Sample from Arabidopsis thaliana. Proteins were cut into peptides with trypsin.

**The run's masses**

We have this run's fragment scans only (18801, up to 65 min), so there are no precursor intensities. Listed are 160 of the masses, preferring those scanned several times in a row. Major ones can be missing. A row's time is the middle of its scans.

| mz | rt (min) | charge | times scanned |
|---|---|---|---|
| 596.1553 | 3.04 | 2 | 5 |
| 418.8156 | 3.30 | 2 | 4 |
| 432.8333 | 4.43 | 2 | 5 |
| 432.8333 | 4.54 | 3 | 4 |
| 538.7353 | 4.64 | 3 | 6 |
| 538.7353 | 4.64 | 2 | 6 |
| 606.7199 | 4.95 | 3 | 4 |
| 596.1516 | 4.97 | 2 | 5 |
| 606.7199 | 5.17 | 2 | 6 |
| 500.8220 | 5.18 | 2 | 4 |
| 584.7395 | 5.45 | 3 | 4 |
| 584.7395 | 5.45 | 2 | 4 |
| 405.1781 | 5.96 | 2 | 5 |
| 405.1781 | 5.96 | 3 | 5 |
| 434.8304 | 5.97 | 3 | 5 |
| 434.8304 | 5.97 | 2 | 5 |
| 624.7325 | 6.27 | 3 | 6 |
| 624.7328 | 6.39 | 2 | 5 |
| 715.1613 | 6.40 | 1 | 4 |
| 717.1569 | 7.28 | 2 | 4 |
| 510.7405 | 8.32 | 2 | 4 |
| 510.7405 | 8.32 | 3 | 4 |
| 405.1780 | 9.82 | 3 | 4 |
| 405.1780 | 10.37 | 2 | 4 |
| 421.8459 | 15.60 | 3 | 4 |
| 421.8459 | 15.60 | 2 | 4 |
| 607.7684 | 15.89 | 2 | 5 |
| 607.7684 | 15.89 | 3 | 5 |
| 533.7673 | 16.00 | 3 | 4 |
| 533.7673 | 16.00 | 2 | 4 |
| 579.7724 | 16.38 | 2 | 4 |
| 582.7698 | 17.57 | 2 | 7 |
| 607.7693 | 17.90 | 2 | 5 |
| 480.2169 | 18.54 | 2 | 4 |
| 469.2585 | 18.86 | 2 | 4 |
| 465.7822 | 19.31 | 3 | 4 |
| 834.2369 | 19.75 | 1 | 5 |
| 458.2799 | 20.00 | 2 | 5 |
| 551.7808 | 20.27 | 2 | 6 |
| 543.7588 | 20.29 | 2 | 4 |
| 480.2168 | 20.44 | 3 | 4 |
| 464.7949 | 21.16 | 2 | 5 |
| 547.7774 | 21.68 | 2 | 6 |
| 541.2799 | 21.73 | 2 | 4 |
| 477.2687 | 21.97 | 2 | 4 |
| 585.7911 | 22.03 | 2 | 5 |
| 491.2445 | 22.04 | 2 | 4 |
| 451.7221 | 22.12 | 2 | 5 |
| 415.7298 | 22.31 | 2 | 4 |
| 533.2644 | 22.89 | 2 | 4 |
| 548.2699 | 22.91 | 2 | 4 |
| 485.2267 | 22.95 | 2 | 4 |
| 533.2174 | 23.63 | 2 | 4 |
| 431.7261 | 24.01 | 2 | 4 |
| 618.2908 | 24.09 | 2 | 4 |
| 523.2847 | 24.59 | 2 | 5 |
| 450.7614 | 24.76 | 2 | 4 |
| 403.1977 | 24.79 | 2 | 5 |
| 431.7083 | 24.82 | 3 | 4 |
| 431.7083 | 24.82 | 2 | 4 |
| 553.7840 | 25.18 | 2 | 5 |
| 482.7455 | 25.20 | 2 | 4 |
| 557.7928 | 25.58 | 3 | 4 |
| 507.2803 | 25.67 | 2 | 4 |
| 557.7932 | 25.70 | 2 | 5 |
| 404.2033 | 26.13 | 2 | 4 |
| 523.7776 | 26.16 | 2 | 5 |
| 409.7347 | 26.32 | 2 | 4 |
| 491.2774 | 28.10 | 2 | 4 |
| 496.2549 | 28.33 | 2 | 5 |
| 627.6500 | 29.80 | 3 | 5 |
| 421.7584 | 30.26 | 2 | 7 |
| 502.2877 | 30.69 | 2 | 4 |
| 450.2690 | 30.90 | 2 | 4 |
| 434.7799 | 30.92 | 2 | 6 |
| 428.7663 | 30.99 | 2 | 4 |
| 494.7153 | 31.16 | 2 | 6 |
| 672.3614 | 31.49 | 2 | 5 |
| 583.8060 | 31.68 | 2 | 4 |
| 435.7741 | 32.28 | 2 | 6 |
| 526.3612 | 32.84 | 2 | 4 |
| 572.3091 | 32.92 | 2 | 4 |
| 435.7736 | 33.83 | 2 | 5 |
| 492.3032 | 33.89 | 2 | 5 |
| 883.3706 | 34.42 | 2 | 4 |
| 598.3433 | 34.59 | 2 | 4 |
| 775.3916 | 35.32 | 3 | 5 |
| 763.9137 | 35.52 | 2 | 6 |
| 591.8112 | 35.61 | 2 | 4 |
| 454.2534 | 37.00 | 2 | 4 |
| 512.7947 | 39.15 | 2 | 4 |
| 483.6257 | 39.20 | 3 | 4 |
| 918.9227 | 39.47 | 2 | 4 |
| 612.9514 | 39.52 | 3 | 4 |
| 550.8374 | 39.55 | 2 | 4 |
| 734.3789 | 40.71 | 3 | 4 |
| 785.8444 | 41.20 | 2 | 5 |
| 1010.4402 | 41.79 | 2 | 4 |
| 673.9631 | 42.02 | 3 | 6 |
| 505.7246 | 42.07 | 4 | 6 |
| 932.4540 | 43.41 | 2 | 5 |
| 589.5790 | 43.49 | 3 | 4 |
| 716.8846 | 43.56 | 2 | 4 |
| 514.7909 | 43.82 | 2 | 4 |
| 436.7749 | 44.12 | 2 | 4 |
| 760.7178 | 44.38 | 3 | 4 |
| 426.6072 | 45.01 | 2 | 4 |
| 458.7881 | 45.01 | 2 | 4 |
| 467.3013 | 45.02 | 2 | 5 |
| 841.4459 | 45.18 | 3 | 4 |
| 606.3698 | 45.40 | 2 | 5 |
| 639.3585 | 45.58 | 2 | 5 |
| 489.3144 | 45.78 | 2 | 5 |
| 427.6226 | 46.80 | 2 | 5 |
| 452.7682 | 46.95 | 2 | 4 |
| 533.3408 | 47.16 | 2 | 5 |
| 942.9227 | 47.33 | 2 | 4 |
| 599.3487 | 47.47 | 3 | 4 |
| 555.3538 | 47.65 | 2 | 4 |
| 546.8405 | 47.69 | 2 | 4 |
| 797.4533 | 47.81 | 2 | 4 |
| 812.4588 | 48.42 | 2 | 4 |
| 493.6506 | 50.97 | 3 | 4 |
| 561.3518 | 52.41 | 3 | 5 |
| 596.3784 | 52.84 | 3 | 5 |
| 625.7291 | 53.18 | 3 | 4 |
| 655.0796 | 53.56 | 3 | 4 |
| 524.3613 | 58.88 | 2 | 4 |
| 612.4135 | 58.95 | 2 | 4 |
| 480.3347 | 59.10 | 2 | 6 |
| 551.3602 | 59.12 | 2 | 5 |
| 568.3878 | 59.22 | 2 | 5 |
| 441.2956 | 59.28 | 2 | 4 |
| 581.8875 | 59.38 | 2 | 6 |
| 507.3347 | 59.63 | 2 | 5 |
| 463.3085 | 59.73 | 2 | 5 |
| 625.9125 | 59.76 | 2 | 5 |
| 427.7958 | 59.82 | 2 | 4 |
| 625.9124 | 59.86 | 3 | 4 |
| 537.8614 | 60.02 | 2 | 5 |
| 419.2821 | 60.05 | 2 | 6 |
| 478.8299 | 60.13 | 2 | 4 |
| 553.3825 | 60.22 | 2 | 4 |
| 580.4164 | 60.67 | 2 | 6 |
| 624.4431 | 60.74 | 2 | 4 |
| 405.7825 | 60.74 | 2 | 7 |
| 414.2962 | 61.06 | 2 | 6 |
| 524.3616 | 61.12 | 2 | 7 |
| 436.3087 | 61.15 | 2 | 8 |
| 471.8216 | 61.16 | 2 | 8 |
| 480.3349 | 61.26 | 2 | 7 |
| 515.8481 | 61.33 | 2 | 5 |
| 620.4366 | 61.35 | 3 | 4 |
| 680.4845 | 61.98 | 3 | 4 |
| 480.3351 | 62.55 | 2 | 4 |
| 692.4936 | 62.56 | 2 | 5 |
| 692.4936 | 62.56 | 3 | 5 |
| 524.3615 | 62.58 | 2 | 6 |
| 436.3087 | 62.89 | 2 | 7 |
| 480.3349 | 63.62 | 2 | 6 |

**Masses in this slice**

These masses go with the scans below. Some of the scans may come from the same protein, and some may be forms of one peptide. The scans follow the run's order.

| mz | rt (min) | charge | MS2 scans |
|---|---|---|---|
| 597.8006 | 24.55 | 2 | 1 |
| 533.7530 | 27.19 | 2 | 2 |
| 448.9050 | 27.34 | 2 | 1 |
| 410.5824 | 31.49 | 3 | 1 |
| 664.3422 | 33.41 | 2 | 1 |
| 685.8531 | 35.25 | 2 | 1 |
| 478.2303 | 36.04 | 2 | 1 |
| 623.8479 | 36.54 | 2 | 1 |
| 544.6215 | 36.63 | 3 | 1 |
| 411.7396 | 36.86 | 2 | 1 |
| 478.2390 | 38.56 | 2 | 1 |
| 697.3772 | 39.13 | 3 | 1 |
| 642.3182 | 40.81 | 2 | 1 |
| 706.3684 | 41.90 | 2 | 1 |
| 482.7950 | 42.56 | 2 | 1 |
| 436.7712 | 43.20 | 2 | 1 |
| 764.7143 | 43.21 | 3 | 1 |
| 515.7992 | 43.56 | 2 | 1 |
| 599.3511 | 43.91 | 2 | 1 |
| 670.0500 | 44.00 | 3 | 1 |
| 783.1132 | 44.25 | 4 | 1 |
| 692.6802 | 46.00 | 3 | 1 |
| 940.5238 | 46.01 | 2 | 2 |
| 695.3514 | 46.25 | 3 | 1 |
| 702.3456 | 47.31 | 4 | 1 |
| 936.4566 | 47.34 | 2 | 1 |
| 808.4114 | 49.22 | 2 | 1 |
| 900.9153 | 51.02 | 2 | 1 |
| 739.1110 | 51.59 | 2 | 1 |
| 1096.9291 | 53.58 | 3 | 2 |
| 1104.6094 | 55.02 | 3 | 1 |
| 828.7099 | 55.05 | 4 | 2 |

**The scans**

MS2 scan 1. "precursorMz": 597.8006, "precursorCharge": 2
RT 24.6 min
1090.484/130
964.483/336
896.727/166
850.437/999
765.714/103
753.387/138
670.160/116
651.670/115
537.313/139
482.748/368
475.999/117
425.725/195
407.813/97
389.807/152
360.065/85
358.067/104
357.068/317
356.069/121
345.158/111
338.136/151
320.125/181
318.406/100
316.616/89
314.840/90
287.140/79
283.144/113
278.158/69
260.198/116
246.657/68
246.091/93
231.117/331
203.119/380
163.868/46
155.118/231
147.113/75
Peptide candidates:
1. VMNPTDAYRK (confidence 99%)
Fragment ions:
m/z 147.113: y(1)
m/z 203.119: a(2)
m/z 231.117: b(2)
m/z 246.091: internal-MN
m/z 345.158: b(3)
m/z 425.725: y(7)++
m/z 482.748: y(8)++
m/z 537.313: y(4)
m/z 753.387: y(6)
m/z 850.437: y(7)
m/z 964.483: y(8)

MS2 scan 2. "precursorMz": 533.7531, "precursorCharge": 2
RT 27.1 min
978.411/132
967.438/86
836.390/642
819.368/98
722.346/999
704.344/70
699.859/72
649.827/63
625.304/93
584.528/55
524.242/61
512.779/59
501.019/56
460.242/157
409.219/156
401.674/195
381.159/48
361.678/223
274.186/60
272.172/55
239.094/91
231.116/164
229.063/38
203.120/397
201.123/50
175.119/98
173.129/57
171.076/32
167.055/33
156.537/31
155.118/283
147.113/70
Relative to scan 1, the neutral mass is about 128.10 Da lighter. Shared peaks include that scan's b(2). Shifted by that mass, divided by the ion's charge: scan 1's y(4) to 409.219 (y(3) here), y(7) to 722.346 (y(6) here), y(7)++ to 361.678 (y(6)++ here), y(8) to 836.390 (y(7) here).
Peptide candidates:
1. VMNPTDAYR (confidence 99%)
Fragment ions:
m/z 175.119: y(1)
m/z 203.120: a(2)
m/z 231.116: b(2)
m/z 361.678: y(6)++
m/z 409.219: y(3)
m/z 524.242: y(4)
m/z 704.344: y(6)-H2O
m/z 722.346: y(6)
m/z 819.368: y(7)-NH3
m/z 836.390: y(7)
m/z 967.438: y(8)

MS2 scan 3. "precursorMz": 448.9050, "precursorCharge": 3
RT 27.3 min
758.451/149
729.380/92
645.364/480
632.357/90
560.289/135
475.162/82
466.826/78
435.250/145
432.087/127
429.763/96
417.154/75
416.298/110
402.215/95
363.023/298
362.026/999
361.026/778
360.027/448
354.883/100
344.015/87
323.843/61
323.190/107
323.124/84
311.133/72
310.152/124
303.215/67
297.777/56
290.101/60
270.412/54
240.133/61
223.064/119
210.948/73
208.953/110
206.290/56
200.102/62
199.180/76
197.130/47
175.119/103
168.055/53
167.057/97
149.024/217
Peptide candidates:
1. QAQMQIGGDIKR (confidence 98%)
Fragment ions:
m/z 175.119: y(1)
m/z 200.102: b(2)
m/z 303.215: y(2)
m/z 310.152: b(3)-H2O
m/z 311.133: b(3)-NH3
m/z 323.190: y(6)++
m/z 416.298: y(3)
m/z 435.250: y(8)-NH3++
m/z 645.364: y(6)
m/z 758.451: y(7)

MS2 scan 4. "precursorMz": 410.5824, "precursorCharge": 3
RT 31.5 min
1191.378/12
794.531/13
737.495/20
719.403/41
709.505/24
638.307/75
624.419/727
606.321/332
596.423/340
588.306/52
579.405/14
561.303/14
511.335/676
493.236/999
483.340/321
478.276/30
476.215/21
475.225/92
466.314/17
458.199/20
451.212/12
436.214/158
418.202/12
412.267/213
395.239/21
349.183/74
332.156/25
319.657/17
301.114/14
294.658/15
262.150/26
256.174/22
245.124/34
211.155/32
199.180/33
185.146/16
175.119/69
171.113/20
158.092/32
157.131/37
Peptide candidates:
1. RVVGVLLGSSSR (confidence 99%)
Fragment ions:
m/z 158.092: y(1)-NH3
m/z 171.113: internal-LG
m/z 175.119: y(1)
m/z 245.124: y(2)-NH3
m/z 256.174: b(2)
m/z 262.150: y(2)
m/z 294.658: y(6)-H2O++
m/z 332.156: y(3)-NH3
m/z 349.183: y(3)
m/z 395.239: b(4)-NH3
m/z 412.267: b(4)
m/z 418.202: y(4)-H2O
m/z 436.214: y(4)
m/z 475.225: y(5)-H2O
m/z 483.340: a(5)
m/z 493.236: y(5)
m/z 511.335: b(5)
m/z 588.306: y(6)-H2O
m/z 596.423: a(6)
m/z 606.321: y(6)
m/z 624.419: b(6)
m/z 709.505: a(7)
m/z 719.403: y(7)
m/z 737.495: b(7)
m/z 794.531: b(8)

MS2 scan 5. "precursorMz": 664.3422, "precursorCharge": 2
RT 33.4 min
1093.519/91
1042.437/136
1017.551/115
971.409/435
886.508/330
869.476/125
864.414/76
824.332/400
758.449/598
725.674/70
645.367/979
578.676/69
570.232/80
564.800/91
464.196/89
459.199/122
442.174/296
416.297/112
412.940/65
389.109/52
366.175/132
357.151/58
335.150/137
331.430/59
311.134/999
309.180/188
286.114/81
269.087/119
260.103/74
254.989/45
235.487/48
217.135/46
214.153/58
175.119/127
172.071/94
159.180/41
Against scan 3, this peptide measures about 17.02 Da lighter. Shared peaks include that scan's y(1), y(3), y(6) and y(7).
Peptide candidates:
1. [Gln->pyro-Glu]-QAQMQIGGDIKR (confidence 99%)
Fragment ions:
m/z 175.119: y(1)
m/z 311.134: b(3)
m/z 416.297: y(3)
m/z 442.174: b(4)
m/z 459.199: internal-AQMQ
m/z 570.232: b(5)
m/z 645.367: y(6)
m/z 758.449: y(7)
m/z 869.476: y(8)-NH3
m/z 886.508: y(8)
m/z 1017.551: y(9)

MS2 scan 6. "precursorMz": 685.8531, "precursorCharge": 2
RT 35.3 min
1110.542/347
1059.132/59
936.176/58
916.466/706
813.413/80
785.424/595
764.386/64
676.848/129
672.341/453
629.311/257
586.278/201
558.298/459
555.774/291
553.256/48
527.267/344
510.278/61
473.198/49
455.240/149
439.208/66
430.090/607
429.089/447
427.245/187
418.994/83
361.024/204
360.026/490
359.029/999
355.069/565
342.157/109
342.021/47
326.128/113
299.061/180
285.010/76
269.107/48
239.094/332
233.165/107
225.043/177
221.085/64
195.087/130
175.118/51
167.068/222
Peptide candidates:
1. IFGHMLNPTGQR (confidence 99%)
Fragment ions:
m/z 175.118: y(1)
m/z 195.087: internal-GH
m/z 233.165: a(2)
m/z 269.107: internal-HM
m/z 326.128: internal-GHM
m/z 342.157: internal-FGH
m/z 427.245: a(4)
m/z 439.208: internal-GHML
m/z 455.240: b(4)
m/z 473.198: internal-FGHM
m/z 527.267: y(9)++
m/z 555.774: y(10)++
m/z 558.298: y(5)
m/z 586.278: b(5)
m/z 629.311: y(11)++
m/z 672.341: y(6)
m/z 676.848: parent-H2O++
m/z 785.424: y(7)
m/z 813.413: b(7)
m/z 916.466: y(8)
m/z 1110.542: y(10)

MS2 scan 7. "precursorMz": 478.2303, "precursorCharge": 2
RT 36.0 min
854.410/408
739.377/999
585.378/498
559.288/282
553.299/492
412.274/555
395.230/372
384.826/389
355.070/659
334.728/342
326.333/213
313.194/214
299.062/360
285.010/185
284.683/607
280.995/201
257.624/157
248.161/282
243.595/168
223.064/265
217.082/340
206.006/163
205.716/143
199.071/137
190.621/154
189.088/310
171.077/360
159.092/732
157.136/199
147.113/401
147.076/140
Peptide candidates:
1. TDWSAFTK (confidence 99%)
Fragment ions:
m/z 147.113: y(1)
m/z 159.092: imm. W
m/z 189.088: a(2)
m/z 199.071: b(2)-H2O
m/z 217.082: b(2)
m/z 248.161: y(2)
m/z 395.230: y(3)
m/z 553.299: y(5)
m/z 739.377: y(6)
m/z 854.410: y(7)

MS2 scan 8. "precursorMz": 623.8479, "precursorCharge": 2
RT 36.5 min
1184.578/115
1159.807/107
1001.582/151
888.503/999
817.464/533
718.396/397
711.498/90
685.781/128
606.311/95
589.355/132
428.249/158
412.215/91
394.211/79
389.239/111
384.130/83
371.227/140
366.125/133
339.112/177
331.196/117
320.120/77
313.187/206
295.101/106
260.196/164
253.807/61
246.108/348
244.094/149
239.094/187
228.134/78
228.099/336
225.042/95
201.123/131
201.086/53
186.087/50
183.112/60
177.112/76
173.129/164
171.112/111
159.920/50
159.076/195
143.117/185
Peptide candidates:
1. TGSIAVETVELK (confidence 99%)
Fragment ions:
m/z 143.117: internal-AV-CO
m/z 159.076: b(2)
m/z 171.112: internal-AV
m/z 173.129: internal-SI-CO
m/z 183.112: internal-SI-H2O
m/z 201.123: internal-SI
m/z 228.099: b(3)-H2O
m/z 246.108: b(3)
m/z 260.196: y(2)
m/z 371.227: y(3)-H2O
m/z 389.239: y(3)
m/z 412.215: b(5)-H2O
m/z 589.355: y(5)
m/z 718.396: y(6)
m/z 817.464: y(7)
m/z 888.503: y(8)
m/z 1001.582: y(9)

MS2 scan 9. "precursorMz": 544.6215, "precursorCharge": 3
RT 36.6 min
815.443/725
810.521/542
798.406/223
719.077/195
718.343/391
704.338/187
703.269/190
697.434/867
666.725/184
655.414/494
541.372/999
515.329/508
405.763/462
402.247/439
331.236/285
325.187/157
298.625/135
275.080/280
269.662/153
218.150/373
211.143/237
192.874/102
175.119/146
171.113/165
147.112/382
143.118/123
Peptide candidates:
1. MKELESVC[Carbamidomethyl]NPIIAK (confidence 99%)
Fragment ions:
m/z 147.112: y(1)
m/z 211.143: internal-PI
m/z 218.150: y(2)
m/z 275.080: internal-C[Carbamidomethyl]N
m/z 325.187: internal-NPI
m/z 331.236: y(3)
m/z 541.372: y(5)
m/z 655.414: y(6)
m/z 718.343: b(6)
m/z 815.443: y(7)

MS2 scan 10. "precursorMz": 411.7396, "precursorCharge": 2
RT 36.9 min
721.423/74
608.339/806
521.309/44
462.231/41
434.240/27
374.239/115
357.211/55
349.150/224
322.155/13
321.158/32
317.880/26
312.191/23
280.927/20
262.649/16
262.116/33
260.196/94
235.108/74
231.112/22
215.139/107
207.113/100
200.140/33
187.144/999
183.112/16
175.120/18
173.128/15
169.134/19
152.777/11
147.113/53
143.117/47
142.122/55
Peptide candidates:
1. TISNFLK (confidence 80%)
2. another sequence or form (confidence 20%)
Fragment ions:
m/z 147.113: y(1)
m/z 187.144: a(2)
m/z 215.139: b(2)
m/z 260.196: y(2)
m/z 262.116: internal-NF
m/z 349.150: internal-SNF
m/z 462.231: internal-ISNF
m/z 521.309: y(4)
m/z 608.339: y(5)
m/z 721.423: y(6)

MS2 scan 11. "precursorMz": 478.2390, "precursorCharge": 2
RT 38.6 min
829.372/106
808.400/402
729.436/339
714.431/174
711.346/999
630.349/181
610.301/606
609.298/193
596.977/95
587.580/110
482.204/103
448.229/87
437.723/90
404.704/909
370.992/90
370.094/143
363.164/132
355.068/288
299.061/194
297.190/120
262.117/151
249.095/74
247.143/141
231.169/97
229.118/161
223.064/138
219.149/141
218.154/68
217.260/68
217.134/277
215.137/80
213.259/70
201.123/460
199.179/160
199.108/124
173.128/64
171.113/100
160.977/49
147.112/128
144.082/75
Peptide candidates:
1. FPTFNMAK (confidence 98%)
Fragment ions:
m/z 147.112: y(1)
m/z 171.113: internal-PT-CO
m/z 199.108: internal-PT
m/z 201.123: y(2)-NH3
m/z 217.134: a(2)
m/z 262.117: internal-FN
m/z 363.164: internal-TFN
m/z 404.704: y(7)++
m/z 610.301: y(5)
m/z 711.346: y(6)
m/z 808.400: y(7)

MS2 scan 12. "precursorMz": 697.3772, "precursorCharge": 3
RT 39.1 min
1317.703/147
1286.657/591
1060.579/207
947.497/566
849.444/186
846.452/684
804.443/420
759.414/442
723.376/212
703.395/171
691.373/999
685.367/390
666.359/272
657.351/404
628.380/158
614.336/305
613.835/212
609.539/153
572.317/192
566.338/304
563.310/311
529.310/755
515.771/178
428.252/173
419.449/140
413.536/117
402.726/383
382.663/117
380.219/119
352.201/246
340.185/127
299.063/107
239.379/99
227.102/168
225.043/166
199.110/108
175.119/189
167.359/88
Peptide candidates:
1. RPLAQHTPELTSMVPASVR (confidence 99%)
Fragment ions:
m/z 175.119: y(1)
m/z 227.102: internal-PE
m/z 340.185: internal-PEL
m/z 352.201: b(6)++
m/z 380.219: y(7)++
m/z 402.726: b(7)++
m/z 515.771: b(9)++
m/z 529.310: y(5)
m/z 563.310: b(10)-H2O++
m/z 566.338: b(5)
m/z 572.317: b(10)++
m/z 613.835: b(11)-H2O++
m/z 614.336: b(11)-NH3++
m/z 628.380: y(6)
m/z 657.351: b(12)-H2O++
m/z 666.359: b(12)++
m/z 685.367: y(13)-H2O++
m/z 691.373: parent-H2O+++
m/z 703.395: b(6)
m/z 723.376: b(13)-NH3++
m/z 759.414: y(7)
m/z 804.443: b(7)
m/z 846.452: y(8)
m/z 947.497: y(9)
m/z 1060.579: y(10)
m/z 1286.657: y(12)

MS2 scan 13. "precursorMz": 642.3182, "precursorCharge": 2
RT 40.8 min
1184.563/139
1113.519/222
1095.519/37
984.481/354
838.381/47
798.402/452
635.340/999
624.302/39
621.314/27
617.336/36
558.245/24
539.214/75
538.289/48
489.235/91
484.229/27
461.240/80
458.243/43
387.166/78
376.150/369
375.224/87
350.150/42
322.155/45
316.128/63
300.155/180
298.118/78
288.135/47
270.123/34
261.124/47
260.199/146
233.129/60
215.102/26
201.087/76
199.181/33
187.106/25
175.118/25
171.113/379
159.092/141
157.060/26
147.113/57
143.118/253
Peptide candidates:
1. VAEWYPYDIK (confidence 99%)
Fragment ions:
m/z 143.118: a(2)
m/z 147.113: y(1)
m/z 159.092: imm. W
m/z 171.113: b(2)
m/z 201.087: internal-AE
m/z 233.129: internal-YP-CO
m/z 260.199: y(2)
m/z 261.124: internal-YP
m/z 288.135: internal-EW-CO
m/z 298.118: internal-EW-H2O
m/z 300.155: b(3)
m/z 316.128: internal-EW
m/z 322.155: internal-WY-CO
m/z 350.150: internal-WY
m/z 375.224: y(3)
m/z 376.150: internal-PYD
m/z 387.166: internal-AEW
m/z 484.229: y(7)-NH3++
m/z 489.235: internal-PYDI
m/z 538.289: y(4)
m/z 539.214: internal-YPYD
m/z 635.340: y(5)
m/z 798.402: y(6)
m/z 984.481: y(7)
m/z 1095.519: y(8)-H2O
m/z 1113.519: y(8)
m/z 1184.563: y(9)

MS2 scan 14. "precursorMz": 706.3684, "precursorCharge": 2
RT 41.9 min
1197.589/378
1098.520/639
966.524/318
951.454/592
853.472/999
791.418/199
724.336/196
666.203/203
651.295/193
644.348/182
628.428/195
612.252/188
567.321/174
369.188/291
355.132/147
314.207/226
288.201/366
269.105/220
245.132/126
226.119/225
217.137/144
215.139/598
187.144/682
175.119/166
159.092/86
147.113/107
Peptide candidates:
1. TIVFC[Carbamidomethyl]TSVTDLR (confidence 99%)
Fragment ions:
m/z 175.119: y(1)
m/z 187.144: a(2)
m/z 215.139: b(2)
m/z 288.201: y(2)
m/z 314.207: b(3)
m/z 791.418: y(7)
m/z 951.454: y(8)
m/z 1098.520: y(9)
m/z 1197.589: y(10)

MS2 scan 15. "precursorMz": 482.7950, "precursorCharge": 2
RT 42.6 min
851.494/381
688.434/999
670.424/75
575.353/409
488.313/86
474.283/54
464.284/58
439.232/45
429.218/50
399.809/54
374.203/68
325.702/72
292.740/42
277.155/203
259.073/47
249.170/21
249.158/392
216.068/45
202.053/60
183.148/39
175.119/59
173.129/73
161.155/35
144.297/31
Peptide candidates:
1. IYLSSLIR (confidence 99%)
Fragment ions:
m/z 175.119: y(1)
m/z 249.158: a(2)
m/z 277.155: b(2)
m/z 474.283: parent-NH3++
m/z 488.313: y(4)
m/z 575.353: y(5)
m/z 670.424: y(6)-H2O
m/z 688.434: y(6)
m/z 851.494: y(7)

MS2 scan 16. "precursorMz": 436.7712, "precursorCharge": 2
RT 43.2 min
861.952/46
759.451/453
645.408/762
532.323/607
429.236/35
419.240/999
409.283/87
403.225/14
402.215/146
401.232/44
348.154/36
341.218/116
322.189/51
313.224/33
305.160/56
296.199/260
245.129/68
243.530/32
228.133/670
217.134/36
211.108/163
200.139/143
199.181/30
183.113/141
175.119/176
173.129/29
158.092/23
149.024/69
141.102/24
Peptide candidates:
1. LNILPFR (confidence 99%)
Fragment ions:
m/z 158.092: y(1)-NH3
m/z 175.119: y(1)
m/z 200.139: a(2)
m/z 211.108: b(2)-NH3
m/z 217.134: internal-PF-CO
m/z 228.133: b(2)
m/z 245.129: internal-PF
m/z 305.160: y(2)-NH3
m/z 313.224: a(3)
m/z 322.189: y(2)
m/z 341.218: b(3)
m/z 401.232: y(3)-H2O
m/z 402.215: y(3)-NH3
m/z 419.240: y(3)
m/z 532.323: y(4)
m/z 645.408: y(5)
m/z 759.451: y(6)

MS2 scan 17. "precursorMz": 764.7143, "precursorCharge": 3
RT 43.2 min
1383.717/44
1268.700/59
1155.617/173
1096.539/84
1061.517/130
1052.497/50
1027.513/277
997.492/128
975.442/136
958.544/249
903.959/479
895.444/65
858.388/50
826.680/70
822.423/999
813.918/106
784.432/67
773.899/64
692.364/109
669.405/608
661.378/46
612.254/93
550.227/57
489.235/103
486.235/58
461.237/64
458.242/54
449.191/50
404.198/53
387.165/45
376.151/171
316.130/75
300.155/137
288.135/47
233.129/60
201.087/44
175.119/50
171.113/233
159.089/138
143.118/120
Compared with scan 13, the neutral mass is about 1008.50 Da heavier. The peaks in common include scan 13's b(2) and b(3). Shifted by that mass: that scan's y(1) to 1155.617 (y(10) here), y(2) to 1268.700 (y(11) here), y(3) to 1383.717 (y(12) here).
Peptide candidates:
1. VAEWYPYDIKNEDPNVLAR (confidence 99%)
Fragment ions:
m/z 143.118: a(2)
m/z 171.113: b(2)
m/z 175.119: y(1)
m/z 201.087: internal-AE
m/z 288.135: internal-EW-CO
m/z 300.155: b(3)
m/z 316.130: internal-EW
m/z 376.151: internal-PYD
m/z 387.165: internal-AEW
m/z 458.242: a(4)
m/z 486.235: b(4)
m/z 489.235: internal-PYDI
m/z 550.227: internal-AEWY
m/z 669.405: y(6)
m/z 692.364: y(12)++
m/z 773.899: y(13)++
m/z 784.432: y(7)
m/z 813.918: y(14)-NH3++
m/z 822.423: y(14)++
m/z 895.444: y(15)-NH3++
m/z 903.959: y(15)++
m/z 1027.513: y(9)
m/z 1061.517: y(17)++
m/z 1155.617: y(10)
m/z 1268.700: y(11)
m/z 1383.717: y(12)

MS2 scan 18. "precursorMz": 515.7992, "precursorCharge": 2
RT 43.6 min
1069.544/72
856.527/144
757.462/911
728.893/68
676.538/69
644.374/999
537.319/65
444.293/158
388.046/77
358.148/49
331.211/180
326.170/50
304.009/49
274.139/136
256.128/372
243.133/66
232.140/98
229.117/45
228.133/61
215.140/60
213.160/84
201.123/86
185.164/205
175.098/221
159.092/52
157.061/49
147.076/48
Peptide candidates:
1. SSVLEALVGR (confidence 99%)
Fragment ions:
m/z 147.076: a(2)
m/z 157.061: b(2)-H2O
m/z 185.164: internal-VL-CO
m/z 213.160: internal-VL
m/z 215.140: internal-LE-CO
m/z 232.140: y(2)
m/z 243.133: internal-LE
m/z 256.128: b(3)-H2O
m/z 274.139: b(3)
m/z 331.211: y(3)
m/z 444.293: y(4)
m/z 644.374: y(6)
m/z 757.462: y(7)
m/z 856.527: y(8)

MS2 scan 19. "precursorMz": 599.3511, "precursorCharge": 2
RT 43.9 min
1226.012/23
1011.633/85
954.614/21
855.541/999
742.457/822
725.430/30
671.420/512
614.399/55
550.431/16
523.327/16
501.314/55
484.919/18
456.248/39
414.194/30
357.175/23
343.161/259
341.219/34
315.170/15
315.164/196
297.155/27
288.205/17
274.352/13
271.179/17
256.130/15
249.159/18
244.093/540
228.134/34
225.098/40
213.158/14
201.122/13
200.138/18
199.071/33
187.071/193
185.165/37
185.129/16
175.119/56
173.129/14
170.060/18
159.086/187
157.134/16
Peptide candidates:
1. DAGVIAGLNVLR (confidence 99%)
Fragment ions:
m/z 157.134: internal-IA-CO
m/z 175.119: y(1)
m/z 185.129: internal-IA
m/z 185.165: internal-VI-CO
m/z 187.071: b(2)
m/z 200.138: internal-LN-CO
m/z 213.158: internal-VI
m/z 228.134: internal-LN
m/z 244.093: b(3)
m/z 271.179: y(2)-NH3
m/z 288.205: y(2)
m/z 315.164: a(4)
m/z 341.219: internal-AGVI
m/z 343.161: b(4)
m/z 456.248: b(5)
m/z 501.314: y(4)
m/z 614.399: y(5)
m/z 671.420: y(6)
m/z 725.430: y(7)-NH3
m/z 742.457: y(7)
m/z 855.541: y(8)
m/z 954.614: y(9)
m/z 1011.633: y(10)

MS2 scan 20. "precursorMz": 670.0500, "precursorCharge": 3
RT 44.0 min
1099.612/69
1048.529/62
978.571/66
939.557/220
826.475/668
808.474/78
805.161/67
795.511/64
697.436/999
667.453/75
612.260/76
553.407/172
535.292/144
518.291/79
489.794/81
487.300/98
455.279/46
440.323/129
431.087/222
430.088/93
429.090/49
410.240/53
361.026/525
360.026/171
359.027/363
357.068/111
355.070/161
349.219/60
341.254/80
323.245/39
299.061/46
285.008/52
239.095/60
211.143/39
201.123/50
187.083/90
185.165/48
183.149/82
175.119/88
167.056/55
Peptide candidates:
1. KLVVINQNC[Carbamidomethyl]IEPLQALR (confidence 99%)
Fragment ions:
m/z 175.119: y(1)
m/z 183.149: internal-PL-CO
m/z 211.143: internal-PL
m/z 323.245: b(3)-H2O
m/z 341.254: b(3)
m/z 349.219: y(6)++
m/z 410.240: internal-PLQA
m/z 440.323: b(4)
m/z 455.279: b(8)++
m/z 487.300: y(4)
m/z 535.292: b(9)++
m/z 553.407: b(5)
m/z 667.453: b(6)
m/z 697.436: y(6)
m/z 795.511: b(7)
m/z 808.474: y(7)-H2O
m/z 826.475: y(7)
m/z 939.557: y(8)

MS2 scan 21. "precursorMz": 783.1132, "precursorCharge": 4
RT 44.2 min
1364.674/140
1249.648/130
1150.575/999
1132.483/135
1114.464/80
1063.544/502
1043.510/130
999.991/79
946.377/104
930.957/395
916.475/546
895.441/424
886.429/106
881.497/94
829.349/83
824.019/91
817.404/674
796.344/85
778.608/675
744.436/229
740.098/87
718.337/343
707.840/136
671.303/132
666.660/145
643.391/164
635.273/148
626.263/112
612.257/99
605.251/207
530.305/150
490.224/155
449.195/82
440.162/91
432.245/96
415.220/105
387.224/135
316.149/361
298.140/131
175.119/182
Peptide candidates:
1. [Acetyl]-MEHGSFTNVSHASFTLSEEDHTLANAVR (confidence 90%)
Fragment ions:
m/z 175.119: y(1)
m/z 432.245: y(8)-H2O++
m/z 440.162: b(3)
m/z 530.305: y(5)
m/z 626.263: b(11)-H2O++
m/z 635.273: b(11)++
m/z 643.391: y(6)
m/z 666.660: y(18)+++
m/z 744.436: y(7)
m/z 778.608: parent-H2O++++
m/z 829.349: b(15)-H2O++
m/z 881.497: y(8)
m/z 886.429: y(16)-H2O++
m/z 895.441: y(16)++
m/z 930.957: y(17)++
m/z 946.377: b(8)
m/z 1114.464: b(10)-H2O
m/z 1132.483: b(10)
Further peaks fit a co-eluting peptide: LSDVSFVVLDEADR (2+, m/z 782.90): b(3) 316.149, b(4) 415.220, y(4) 490.224, y(5) 605.251, y(6) 718.337, y(7) 817.404, y(8) 916.475, y(9) 1063.544, y(10) 1150.575, y(11) 1249.648, y(12) 1364.674

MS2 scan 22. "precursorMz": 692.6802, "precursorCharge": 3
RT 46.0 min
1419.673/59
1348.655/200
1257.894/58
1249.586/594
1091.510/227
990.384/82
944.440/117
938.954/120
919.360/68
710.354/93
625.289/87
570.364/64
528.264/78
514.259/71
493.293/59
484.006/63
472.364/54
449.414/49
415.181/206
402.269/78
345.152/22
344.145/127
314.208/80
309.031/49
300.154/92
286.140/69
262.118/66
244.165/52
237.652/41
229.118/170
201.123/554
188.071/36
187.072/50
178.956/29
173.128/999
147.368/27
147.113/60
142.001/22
Peptide candidates:
1. TVLDIDAVGTFNMC[Carbamidomethyl]HAALK (confidence 99%)
Fragment ions:
m/z 147.113: y(1)
m/z 173.128: a(2)
m/z 187.072: internal-DA
m/z 201.123: b(2)
m/z 229.118: internal-LD
m/z 262.118: internal-FN
m/z 286.140: internal-DAV
m/z 300.154: internal-IDA
m/z 314.208: b(3)
m/z 344.145: internal-DID
m/z 402.269: y(4)
m/z 415.181: internal-DIDA
m/z 625.289: y(11)++
m/z 710.354: y(13)++
m/z 944.440: y(8)
m/z 1091.510: y(9)
m/z 1249.586: y(11)
m/z 1348.655: y(12)
m/z 1419.673: y(13)

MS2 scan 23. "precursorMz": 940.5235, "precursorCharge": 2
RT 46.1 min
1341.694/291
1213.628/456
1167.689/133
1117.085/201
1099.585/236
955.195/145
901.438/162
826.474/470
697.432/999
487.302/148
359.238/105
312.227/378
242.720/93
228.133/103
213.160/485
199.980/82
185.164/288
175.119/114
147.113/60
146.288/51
Against scan 20, the neutral mass is about 128.10 Da lighter. Shared peaks include scan 20's y(1), y(4), y(6) and y(7). Shifted by that mass: that scan's b(3) to 213.160 (b(2) here), b(4) to 312.227 (b(3) here).
Peptide candidates:
1. LVVINQNC[Carbamidomethyl]IEPLQALR (confidence 99%)
Fragment ions:
m/z 175.119: y(1)
m/z 185.164: a(2)
m/z 213.160: b(2)
m/z 228.133: internal-IN
m/z 312.227: b(3)
m/z 359.238: y(3)
m/z 487.302: y(4)
m/z 697.432: y(6)
m/z 826.474: y(7)
m/z 1099.585: y(9)
m/z 1213.628: y(10)
m/z 1341.694: y(11)

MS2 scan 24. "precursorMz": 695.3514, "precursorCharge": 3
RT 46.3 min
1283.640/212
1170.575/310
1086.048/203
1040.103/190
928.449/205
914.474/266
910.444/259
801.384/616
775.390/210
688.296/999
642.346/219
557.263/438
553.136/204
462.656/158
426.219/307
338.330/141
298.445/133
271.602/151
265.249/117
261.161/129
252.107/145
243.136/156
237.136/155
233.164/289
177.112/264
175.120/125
Peptide candidates:
1. FIVHNTSELELLMMHNR (confidence 99%)
Fragment ions:
m/z 175.120: y(1)
m/z 233.164: a(2)
m/z 252.107: internal-HN
m/z 261.161: b(2)
m/z 426.219: y(3)
m/z 557.263: y(4)
m/z 642.346: b(11)++
m/z 688.296: y(5)
m/z 801.384: y(6)
m/z 910.444: b(8)-H2O
m/z 914.474: y(7)
m/z 928.449: b(8)
m/z 1170.575: b(10)
m/z 1283.640: b(11)

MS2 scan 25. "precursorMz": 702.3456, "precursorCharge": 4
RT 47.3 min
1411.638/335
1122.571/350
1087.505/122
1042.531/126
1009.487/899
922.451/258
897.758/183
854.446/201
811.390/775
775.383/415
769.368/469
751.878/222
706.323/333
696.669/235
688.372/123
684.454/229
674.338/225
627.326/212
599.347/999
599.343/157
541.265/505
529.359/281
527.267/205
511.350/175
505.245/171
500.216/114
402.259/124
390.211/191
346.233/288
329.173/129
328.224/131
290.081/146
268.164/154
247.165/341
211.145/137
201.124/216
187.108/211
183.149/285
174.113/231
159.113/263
Peptide candidates:
1. VSVTNPYSHSIPIC[Carbamidomethyl]EISFTFHSAGR (confidence 90%)
Fragment ions:
m/z 159.113: a(2)
m/z 183.149: internal-IP-CO
m/z 187.108: b(2)
m/z 201.124: internal-VT
m/z 211.145: internal-IP
m/z 268.164: b(3)-H2O
m/z 290.081: internal-C[Carbamidomethyl]E
m/z 390.211: y(4)
m/z 500.216: internal-PIC[Carbamidomethyl]E
m/z 505.245: y(9)++
m/z 527.267: y(5)
m/z 541.265: y(14)+++
m/z 674.338: y(6)
m/z 706.323: y(12)++
m/z 769.368: y(20)+++
m/z 775.383: y(7)
m/z 811.390: y(14)++
m/z 922.451: y(8)
m/z 1009.487: y(9)
m/z 1122.571: y(10)
m/z 1411.638: y(12)

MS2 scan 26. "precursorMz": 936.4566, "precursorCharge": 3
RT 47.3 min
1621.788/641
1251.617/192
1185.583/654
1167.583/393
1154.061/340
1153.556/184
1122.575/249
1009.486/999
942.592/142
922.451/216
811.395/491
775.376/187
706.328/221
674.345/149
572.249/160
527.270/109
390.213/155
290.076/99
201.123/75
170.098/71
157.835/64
Peptide candidates:
1. VSVTNPYSHSIPIC[Carbamidomethyl]EISFTFHSAGR via the M+1 peak (confidence 90%)
Fragment ions:
m/z 201.123: internal-VT
m/z 390.213: y(4)
m/z 527.270: y(5)
m/z 572.249: internal-PYSHS
m/z 674.345: y(6)
m/z 706.328: y(12)++
m/z 775.376: y(7)
m/z 811.395: y(14)++
m/z 922.451: y(8)
m/z 1009.486: y(9)
m/z 1122.575: y(10)
m/z 1153.556: y(20)++
m/z 1154.061: y(20)++ 13C
m/z 1167.583: b(11)-H2O
m/z 1185.583: b(11)
m/z 1251.617: y(11)
m/z 1621.788: y(14)

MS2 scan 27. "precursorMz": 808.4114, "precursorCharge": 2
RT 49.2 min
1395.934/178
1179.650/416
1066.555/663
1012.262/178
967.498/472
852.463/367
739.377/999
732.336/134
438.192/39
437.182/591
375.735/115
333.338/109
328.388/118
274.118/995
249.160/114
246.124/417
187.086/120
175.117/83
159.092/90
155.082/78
Peptide candidates:
1. SWYIVDLPGYGFAK (confidence 90%)
Fragment ions:
m/z 155.082: internal-PG
m/z 159.092: imm. W
m/z 246.124: a(2)
m/z 274.118: b(2)
m/z 437.182: b(3)
m/z 739.377: y(7)
m/z 852.463: y(8)
m/z 1066.555: y(10)
m/z 1179.650: y(11)

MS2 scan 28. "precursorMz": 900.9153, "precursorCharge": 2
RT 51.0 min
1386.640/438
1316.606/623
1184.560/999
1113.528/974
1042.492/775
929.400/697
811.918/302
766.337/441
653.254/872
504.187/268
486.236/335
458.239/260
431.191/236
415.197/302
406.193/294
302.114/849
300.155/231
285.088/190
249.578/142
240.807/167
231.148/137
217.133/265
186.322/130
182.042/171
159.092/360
Peptide candidates:
1. WDIAMAALYLSC[Carbamidomethyl]DSGK (confidence 99%)
Fragment ions:
m/z 159.092: imm. W
m/z 300.155: internal-DIA
m/z 302.114: b(2)
m/z 406.193: y(4)
m/z 415.197: b(3)
m/z 458.239: a(4)
m/z 486.236: b(4)
m/z 653.254: y(6)
m/z 766.337: y(7)
m/z 929.400: y(8)
m/z 1042.492: y(9)
m/z 1113.528: y(10)
m/z 1184.560: y(11)
m/z 1386.640: y(13)

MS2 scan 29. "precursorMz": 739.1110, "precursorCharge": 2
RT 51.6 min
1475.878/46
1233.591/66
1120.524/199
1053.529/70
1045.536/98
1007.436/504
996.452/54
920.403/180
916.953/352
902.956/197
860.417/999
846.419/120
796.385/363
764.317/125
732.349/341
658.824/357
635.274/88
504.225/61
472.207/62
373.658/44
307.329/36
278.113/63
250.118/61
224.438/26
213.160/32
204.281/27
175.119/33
Peptide candidates: unknown

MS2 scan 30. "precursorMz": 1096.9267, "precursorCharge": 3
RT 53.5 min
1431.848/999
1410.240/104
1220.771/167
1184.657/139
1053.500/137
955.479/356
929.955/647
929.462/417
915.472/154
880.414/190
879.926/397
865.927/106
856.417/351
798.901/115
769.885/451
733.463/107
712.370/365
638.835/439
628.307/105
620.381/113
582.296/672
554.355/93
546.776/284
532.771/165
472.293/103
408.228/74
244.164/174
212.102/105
Peptide candidates:
1. LRENDLDVHALFN[Deamidated]GYVPNPVLVIIDVQPK (confidence 90%)
Fragment ions:
m/z 212.102: internal-PN
m/z 244.164: y(2)
m/z 408.228: internal-VPNP
m/z 546.776: b(9)++
m/z 582.296: b(10)++
m/z 620.381: internal-PNPVLV
m/z 628.307: b(5)
m/z 638.835: b(11)++
m/z 712.370: b(12)++
m/z 769.885: b(13)++
m/z 856.417: b(7)
m/z 879.926: b(15)++
m/z 929.462: b(16)++
m/z 955.479: b(8)
m/z 1220.771: y(11)
m/z 1431.848: y(13)

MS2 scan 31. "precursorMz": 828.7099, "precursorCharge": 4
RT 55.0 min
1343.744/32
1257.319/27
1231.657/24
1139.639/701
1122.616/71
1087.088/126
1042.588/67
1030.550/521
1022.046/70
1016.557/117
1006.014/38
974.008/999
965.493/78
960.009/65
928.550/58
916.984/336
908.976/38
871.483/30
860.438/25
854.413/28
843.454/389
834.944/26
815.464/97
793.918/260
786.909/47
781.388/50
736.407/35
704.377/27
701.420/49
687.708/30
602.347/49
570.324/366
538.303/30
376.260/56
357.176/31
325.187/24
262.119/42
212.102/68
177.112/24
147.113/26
Peptide candidates:
1. LPLNHEILYHLQDVFNLLPNLNVNELVK (confidence 99%)
Fragment ions:
m/z 147.113: y(1)
m/z 212.102: internal-PN
m/z 262.119: internal-FN
m/z 325.187: internal-PLN
m/z 357.176: internal-LQD
m/z 538.303: b(9)-H2O++
m/z 570.324: y(10)++
m/z 602.347: y(5)
m/z 701.420: y(6)
m/z 704.377: b(6)
m/z 736.407: b(12)++
m/z 793.918: b(13)++
m/z 815.464: y(7)
m/z 834.944: b(14)-NH3++
m/z 843.454: b(14)++
m/z 916.984: b(15)++
m/z 928.550: y(8)
m/z 965.493: b(16)-NH3++
m/z 974.008: b(16)++
m/z 1022.046: b(17)-NH3++
m/z 1030.550: b(17)++
m/z 1042.588: y(9)
m/z 1087.088: b(18)++
m/z 1122.616: y(10)-NH3
m/z 1139.639: y(10)
m/z 1343.744: b(11)

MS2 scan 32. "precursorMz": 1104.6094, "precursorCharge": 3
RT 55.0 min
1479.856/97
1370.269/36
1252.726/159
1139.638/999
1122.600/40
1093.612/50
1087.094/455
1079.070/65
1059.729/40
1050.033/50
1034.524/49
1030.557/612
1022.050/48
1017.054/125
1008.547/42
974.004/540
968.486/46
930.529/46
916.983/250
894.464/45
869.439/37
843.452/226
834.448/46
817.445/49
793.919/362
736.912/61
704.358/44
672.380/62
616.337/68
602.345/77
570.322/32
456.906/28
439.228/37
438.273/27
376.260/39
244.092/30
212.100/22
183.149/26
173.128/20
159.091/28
The same neutral mass as scan 31, in a different charge state and at about the same time. The peaks in common include scan 31's b(14)++, b(15)++, b(16)++, b(17)++, b(18)++, y(5), y(10) and y(10)++.
Peptide candidates:
1. LPLNHEILYHLQDVFNLLPNLNVNELVK (confidence 90%)
Fragment ions:
m/z 183.149: a(2)
m/z 244.092: internal-QD
m/z 438.273: b(4)
m/z 439.228: internal-PNLN
m/z 570.322: y(10)++
m/z 602.345: y(5)
m/z 672.380: b(11)++
m/z 793.919: b(13)++
m/z 817.445: b(7)
m/z 834.448: b(14)-H2O++
m/z 843.452: b(14)++
m/z 916.983: b(15)++
m/z 930.529: b(8)
m/z 974.004: b(16)++
m/z 1022.050: b(17)-NH3++
m/z 1030.557: b(17)++
m/z 1087.094: b(18)++
m/z 1093.612: b(9)
m/z 1122.600: y(10)-NH3
m/z 1139.638: y(10)
m/z 1252.726: y(11)
m/z 1479.856: y(13)

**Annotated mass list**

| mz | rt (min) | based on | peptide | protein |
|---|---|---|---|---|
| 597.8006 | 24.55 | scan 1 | VMNPTDAYRK | ELF5 |
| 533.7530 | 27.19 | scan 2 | VMNPTDAYR | ELF5 |
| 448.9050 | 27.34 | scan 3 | QAQMQIGGDIKR | RH13 |
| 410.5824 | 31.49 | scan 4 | RVVGVLLGSSSR | RPN8A (or a close relative) |
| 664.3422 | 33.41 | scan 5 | [Gln->pyro-Glu]-QAQMQIGGDIKR | RH13 |
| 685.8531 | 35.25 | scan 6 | IFGHMLNPTGQR | Small ribosomal subunit protein mS33 (A0A5S9YBM0) |
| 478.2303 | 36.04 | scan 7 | TDWSAFTK | EMB2001 |
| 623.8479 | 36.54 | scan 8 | TGSIAVETVELK | RDP1 |
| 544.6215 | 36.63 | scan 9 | MKELESVC[Carbamidomethyl]NPIIAK | HSP70-2 |
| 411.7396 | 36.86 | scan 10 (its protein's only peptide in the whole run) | TISNFLK (uncertain) | At4g33300, if the peptide is right (rests on one peptide) |
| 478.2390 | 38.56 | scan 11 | FPTFNMAK | hypothetical protein (A0A384L7F3) |
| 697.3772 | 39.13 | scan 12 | RPLAQHTPELTSMVPASVR | ELF5 |
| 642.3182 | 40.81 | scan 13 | VAEWYPYDIK | Small ribosomal subunit protein mS33 (A0A5S9YBM0) |
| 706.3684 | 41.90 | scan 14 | TIVFC[Carbamidomethyl]TSVTDLR | RH13 |
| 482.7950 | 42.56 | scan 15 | IYLSSLIR | RPN8A (or a close relative) |
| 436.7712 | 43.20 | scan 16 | LNILPFR | APS1 (or a close relative) |
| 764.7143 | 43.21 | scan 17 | VAEWYPYDIKNEDPNVLAR | Small ribosomal subunit protein mS33 (A0A5S9YBM0) |
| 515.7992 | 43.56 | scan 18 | SSVLEALVGR | DRP3B (or a close relative) |
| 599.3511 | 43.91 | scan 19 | DAGVIAGLNVLR | HSP70-2 (or a close relative) |
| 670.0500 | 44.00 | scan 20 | KLVVINQNC[Carbamidomethyl]IEPLQALR | RH13 |
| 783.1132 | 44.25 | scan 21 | [Acetyl]-MEHGSFTNVSHASFTLSEEDHTLANAVR | hypothetical protein (A0A178VLX5) |
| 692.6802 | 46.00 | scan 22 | TVLDIDAVGTFNMC[Carbamidomethyl]HAALK | At3g12800 |
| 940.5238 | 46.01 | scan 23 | LVVINQNC[Carbamidomethyl]IEPLQALR | RH13 |
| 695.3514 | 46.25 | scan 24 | FIVHNTSELELLMMHNR | RPL32B |
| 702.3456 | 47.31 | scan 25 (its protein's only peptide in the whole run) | VSVTNPYSHSIPIC[Carbamidomethyl]EISFTFHSAGR | LEA14 (rests on one peptide) |
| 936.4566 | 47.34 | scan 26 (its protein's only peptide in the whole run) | VSVTNPYSHSIPIC[Carbamidomethyl]EISFTFHSAGR via the M+1 peak | LEA14 (rests on one peptide) |
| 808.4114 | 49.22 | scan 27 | SWYIVDLPGYGFAK | EMB2001 |
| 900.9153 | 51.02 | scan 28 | WDIAMAALYLSC[Carbamidomethyl]DSGK | At3g12800 |
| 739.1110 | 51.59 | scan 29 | not assigned | - |
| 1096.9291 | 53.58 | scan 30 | LRENDLDVHALFN[Deamidated]GYVPNPVLVIIDVQPK | RPN8A (or a close relative) |
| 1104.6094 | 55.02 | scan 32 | LPLNHEILYHLQDVFNLLPNLNVNELVK | RPN8A (or a close relative) |
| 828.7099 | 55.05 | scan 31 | LPLNHEILYHLQDVFNLLPNLNVNELVK | RPN8A (or a close relative) |

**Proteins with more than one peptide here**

- Scans 1, 2 and 12: 3 peptides of Protein EARLY FLOWERING 5 (ELF5, Q9LV14). These scans cover residues 9-18 and 433-451 of its 520 residues.
- Scans 3, 5, 14, 20 and 23: 4 peptides of DEAD-box ATP-dependent RNA helicase 13 (RH13, Q93Y39). These scans cover residues 505-516, 746-757 and 759-775 of its 826 residues.
- Scans 4, 15, 30, 31 and 32: 4 peptides of 26S proteasome non-ATPase regulatory subunit 7 homolog A (RPN8A, O24412). These scans cover residues 41-52, 108-136, 228-255 and 268-275 of its 308 residues. Each could also come from a close relative.
- Scans 6, 13 and 17: 3 peptides of Small ribosomal subunit protein mS33 (C24_LOCUS24522, A0A5S9YBM0). These scans cover residues 85-96 and 111-129 of its 162 residues.
- Scans 7 and 27: 2 peptides of GTP-binding protein At2g22870 (EMB2001, O81004). These scans cover residues 167-180 and 187-194 of its 300 residues.
- Scans 9 and 19: 2 peptides of Heat shock 70 kDa protein 2 (HSP70-2, P22954). These scans cover residues 164-175 and 602-615 of its 653 residues. 1 of the peptides could also come from a close relative.
- Scans 22 and 28: 2 peptides of Peroxisomal 2,4-dienoyl-CoA reductase [(3E)-enoyl-CoA-producing] (At3g12800, Q9LTV6). These scans cover residues 115-133 and 234-249 of its 298 residues.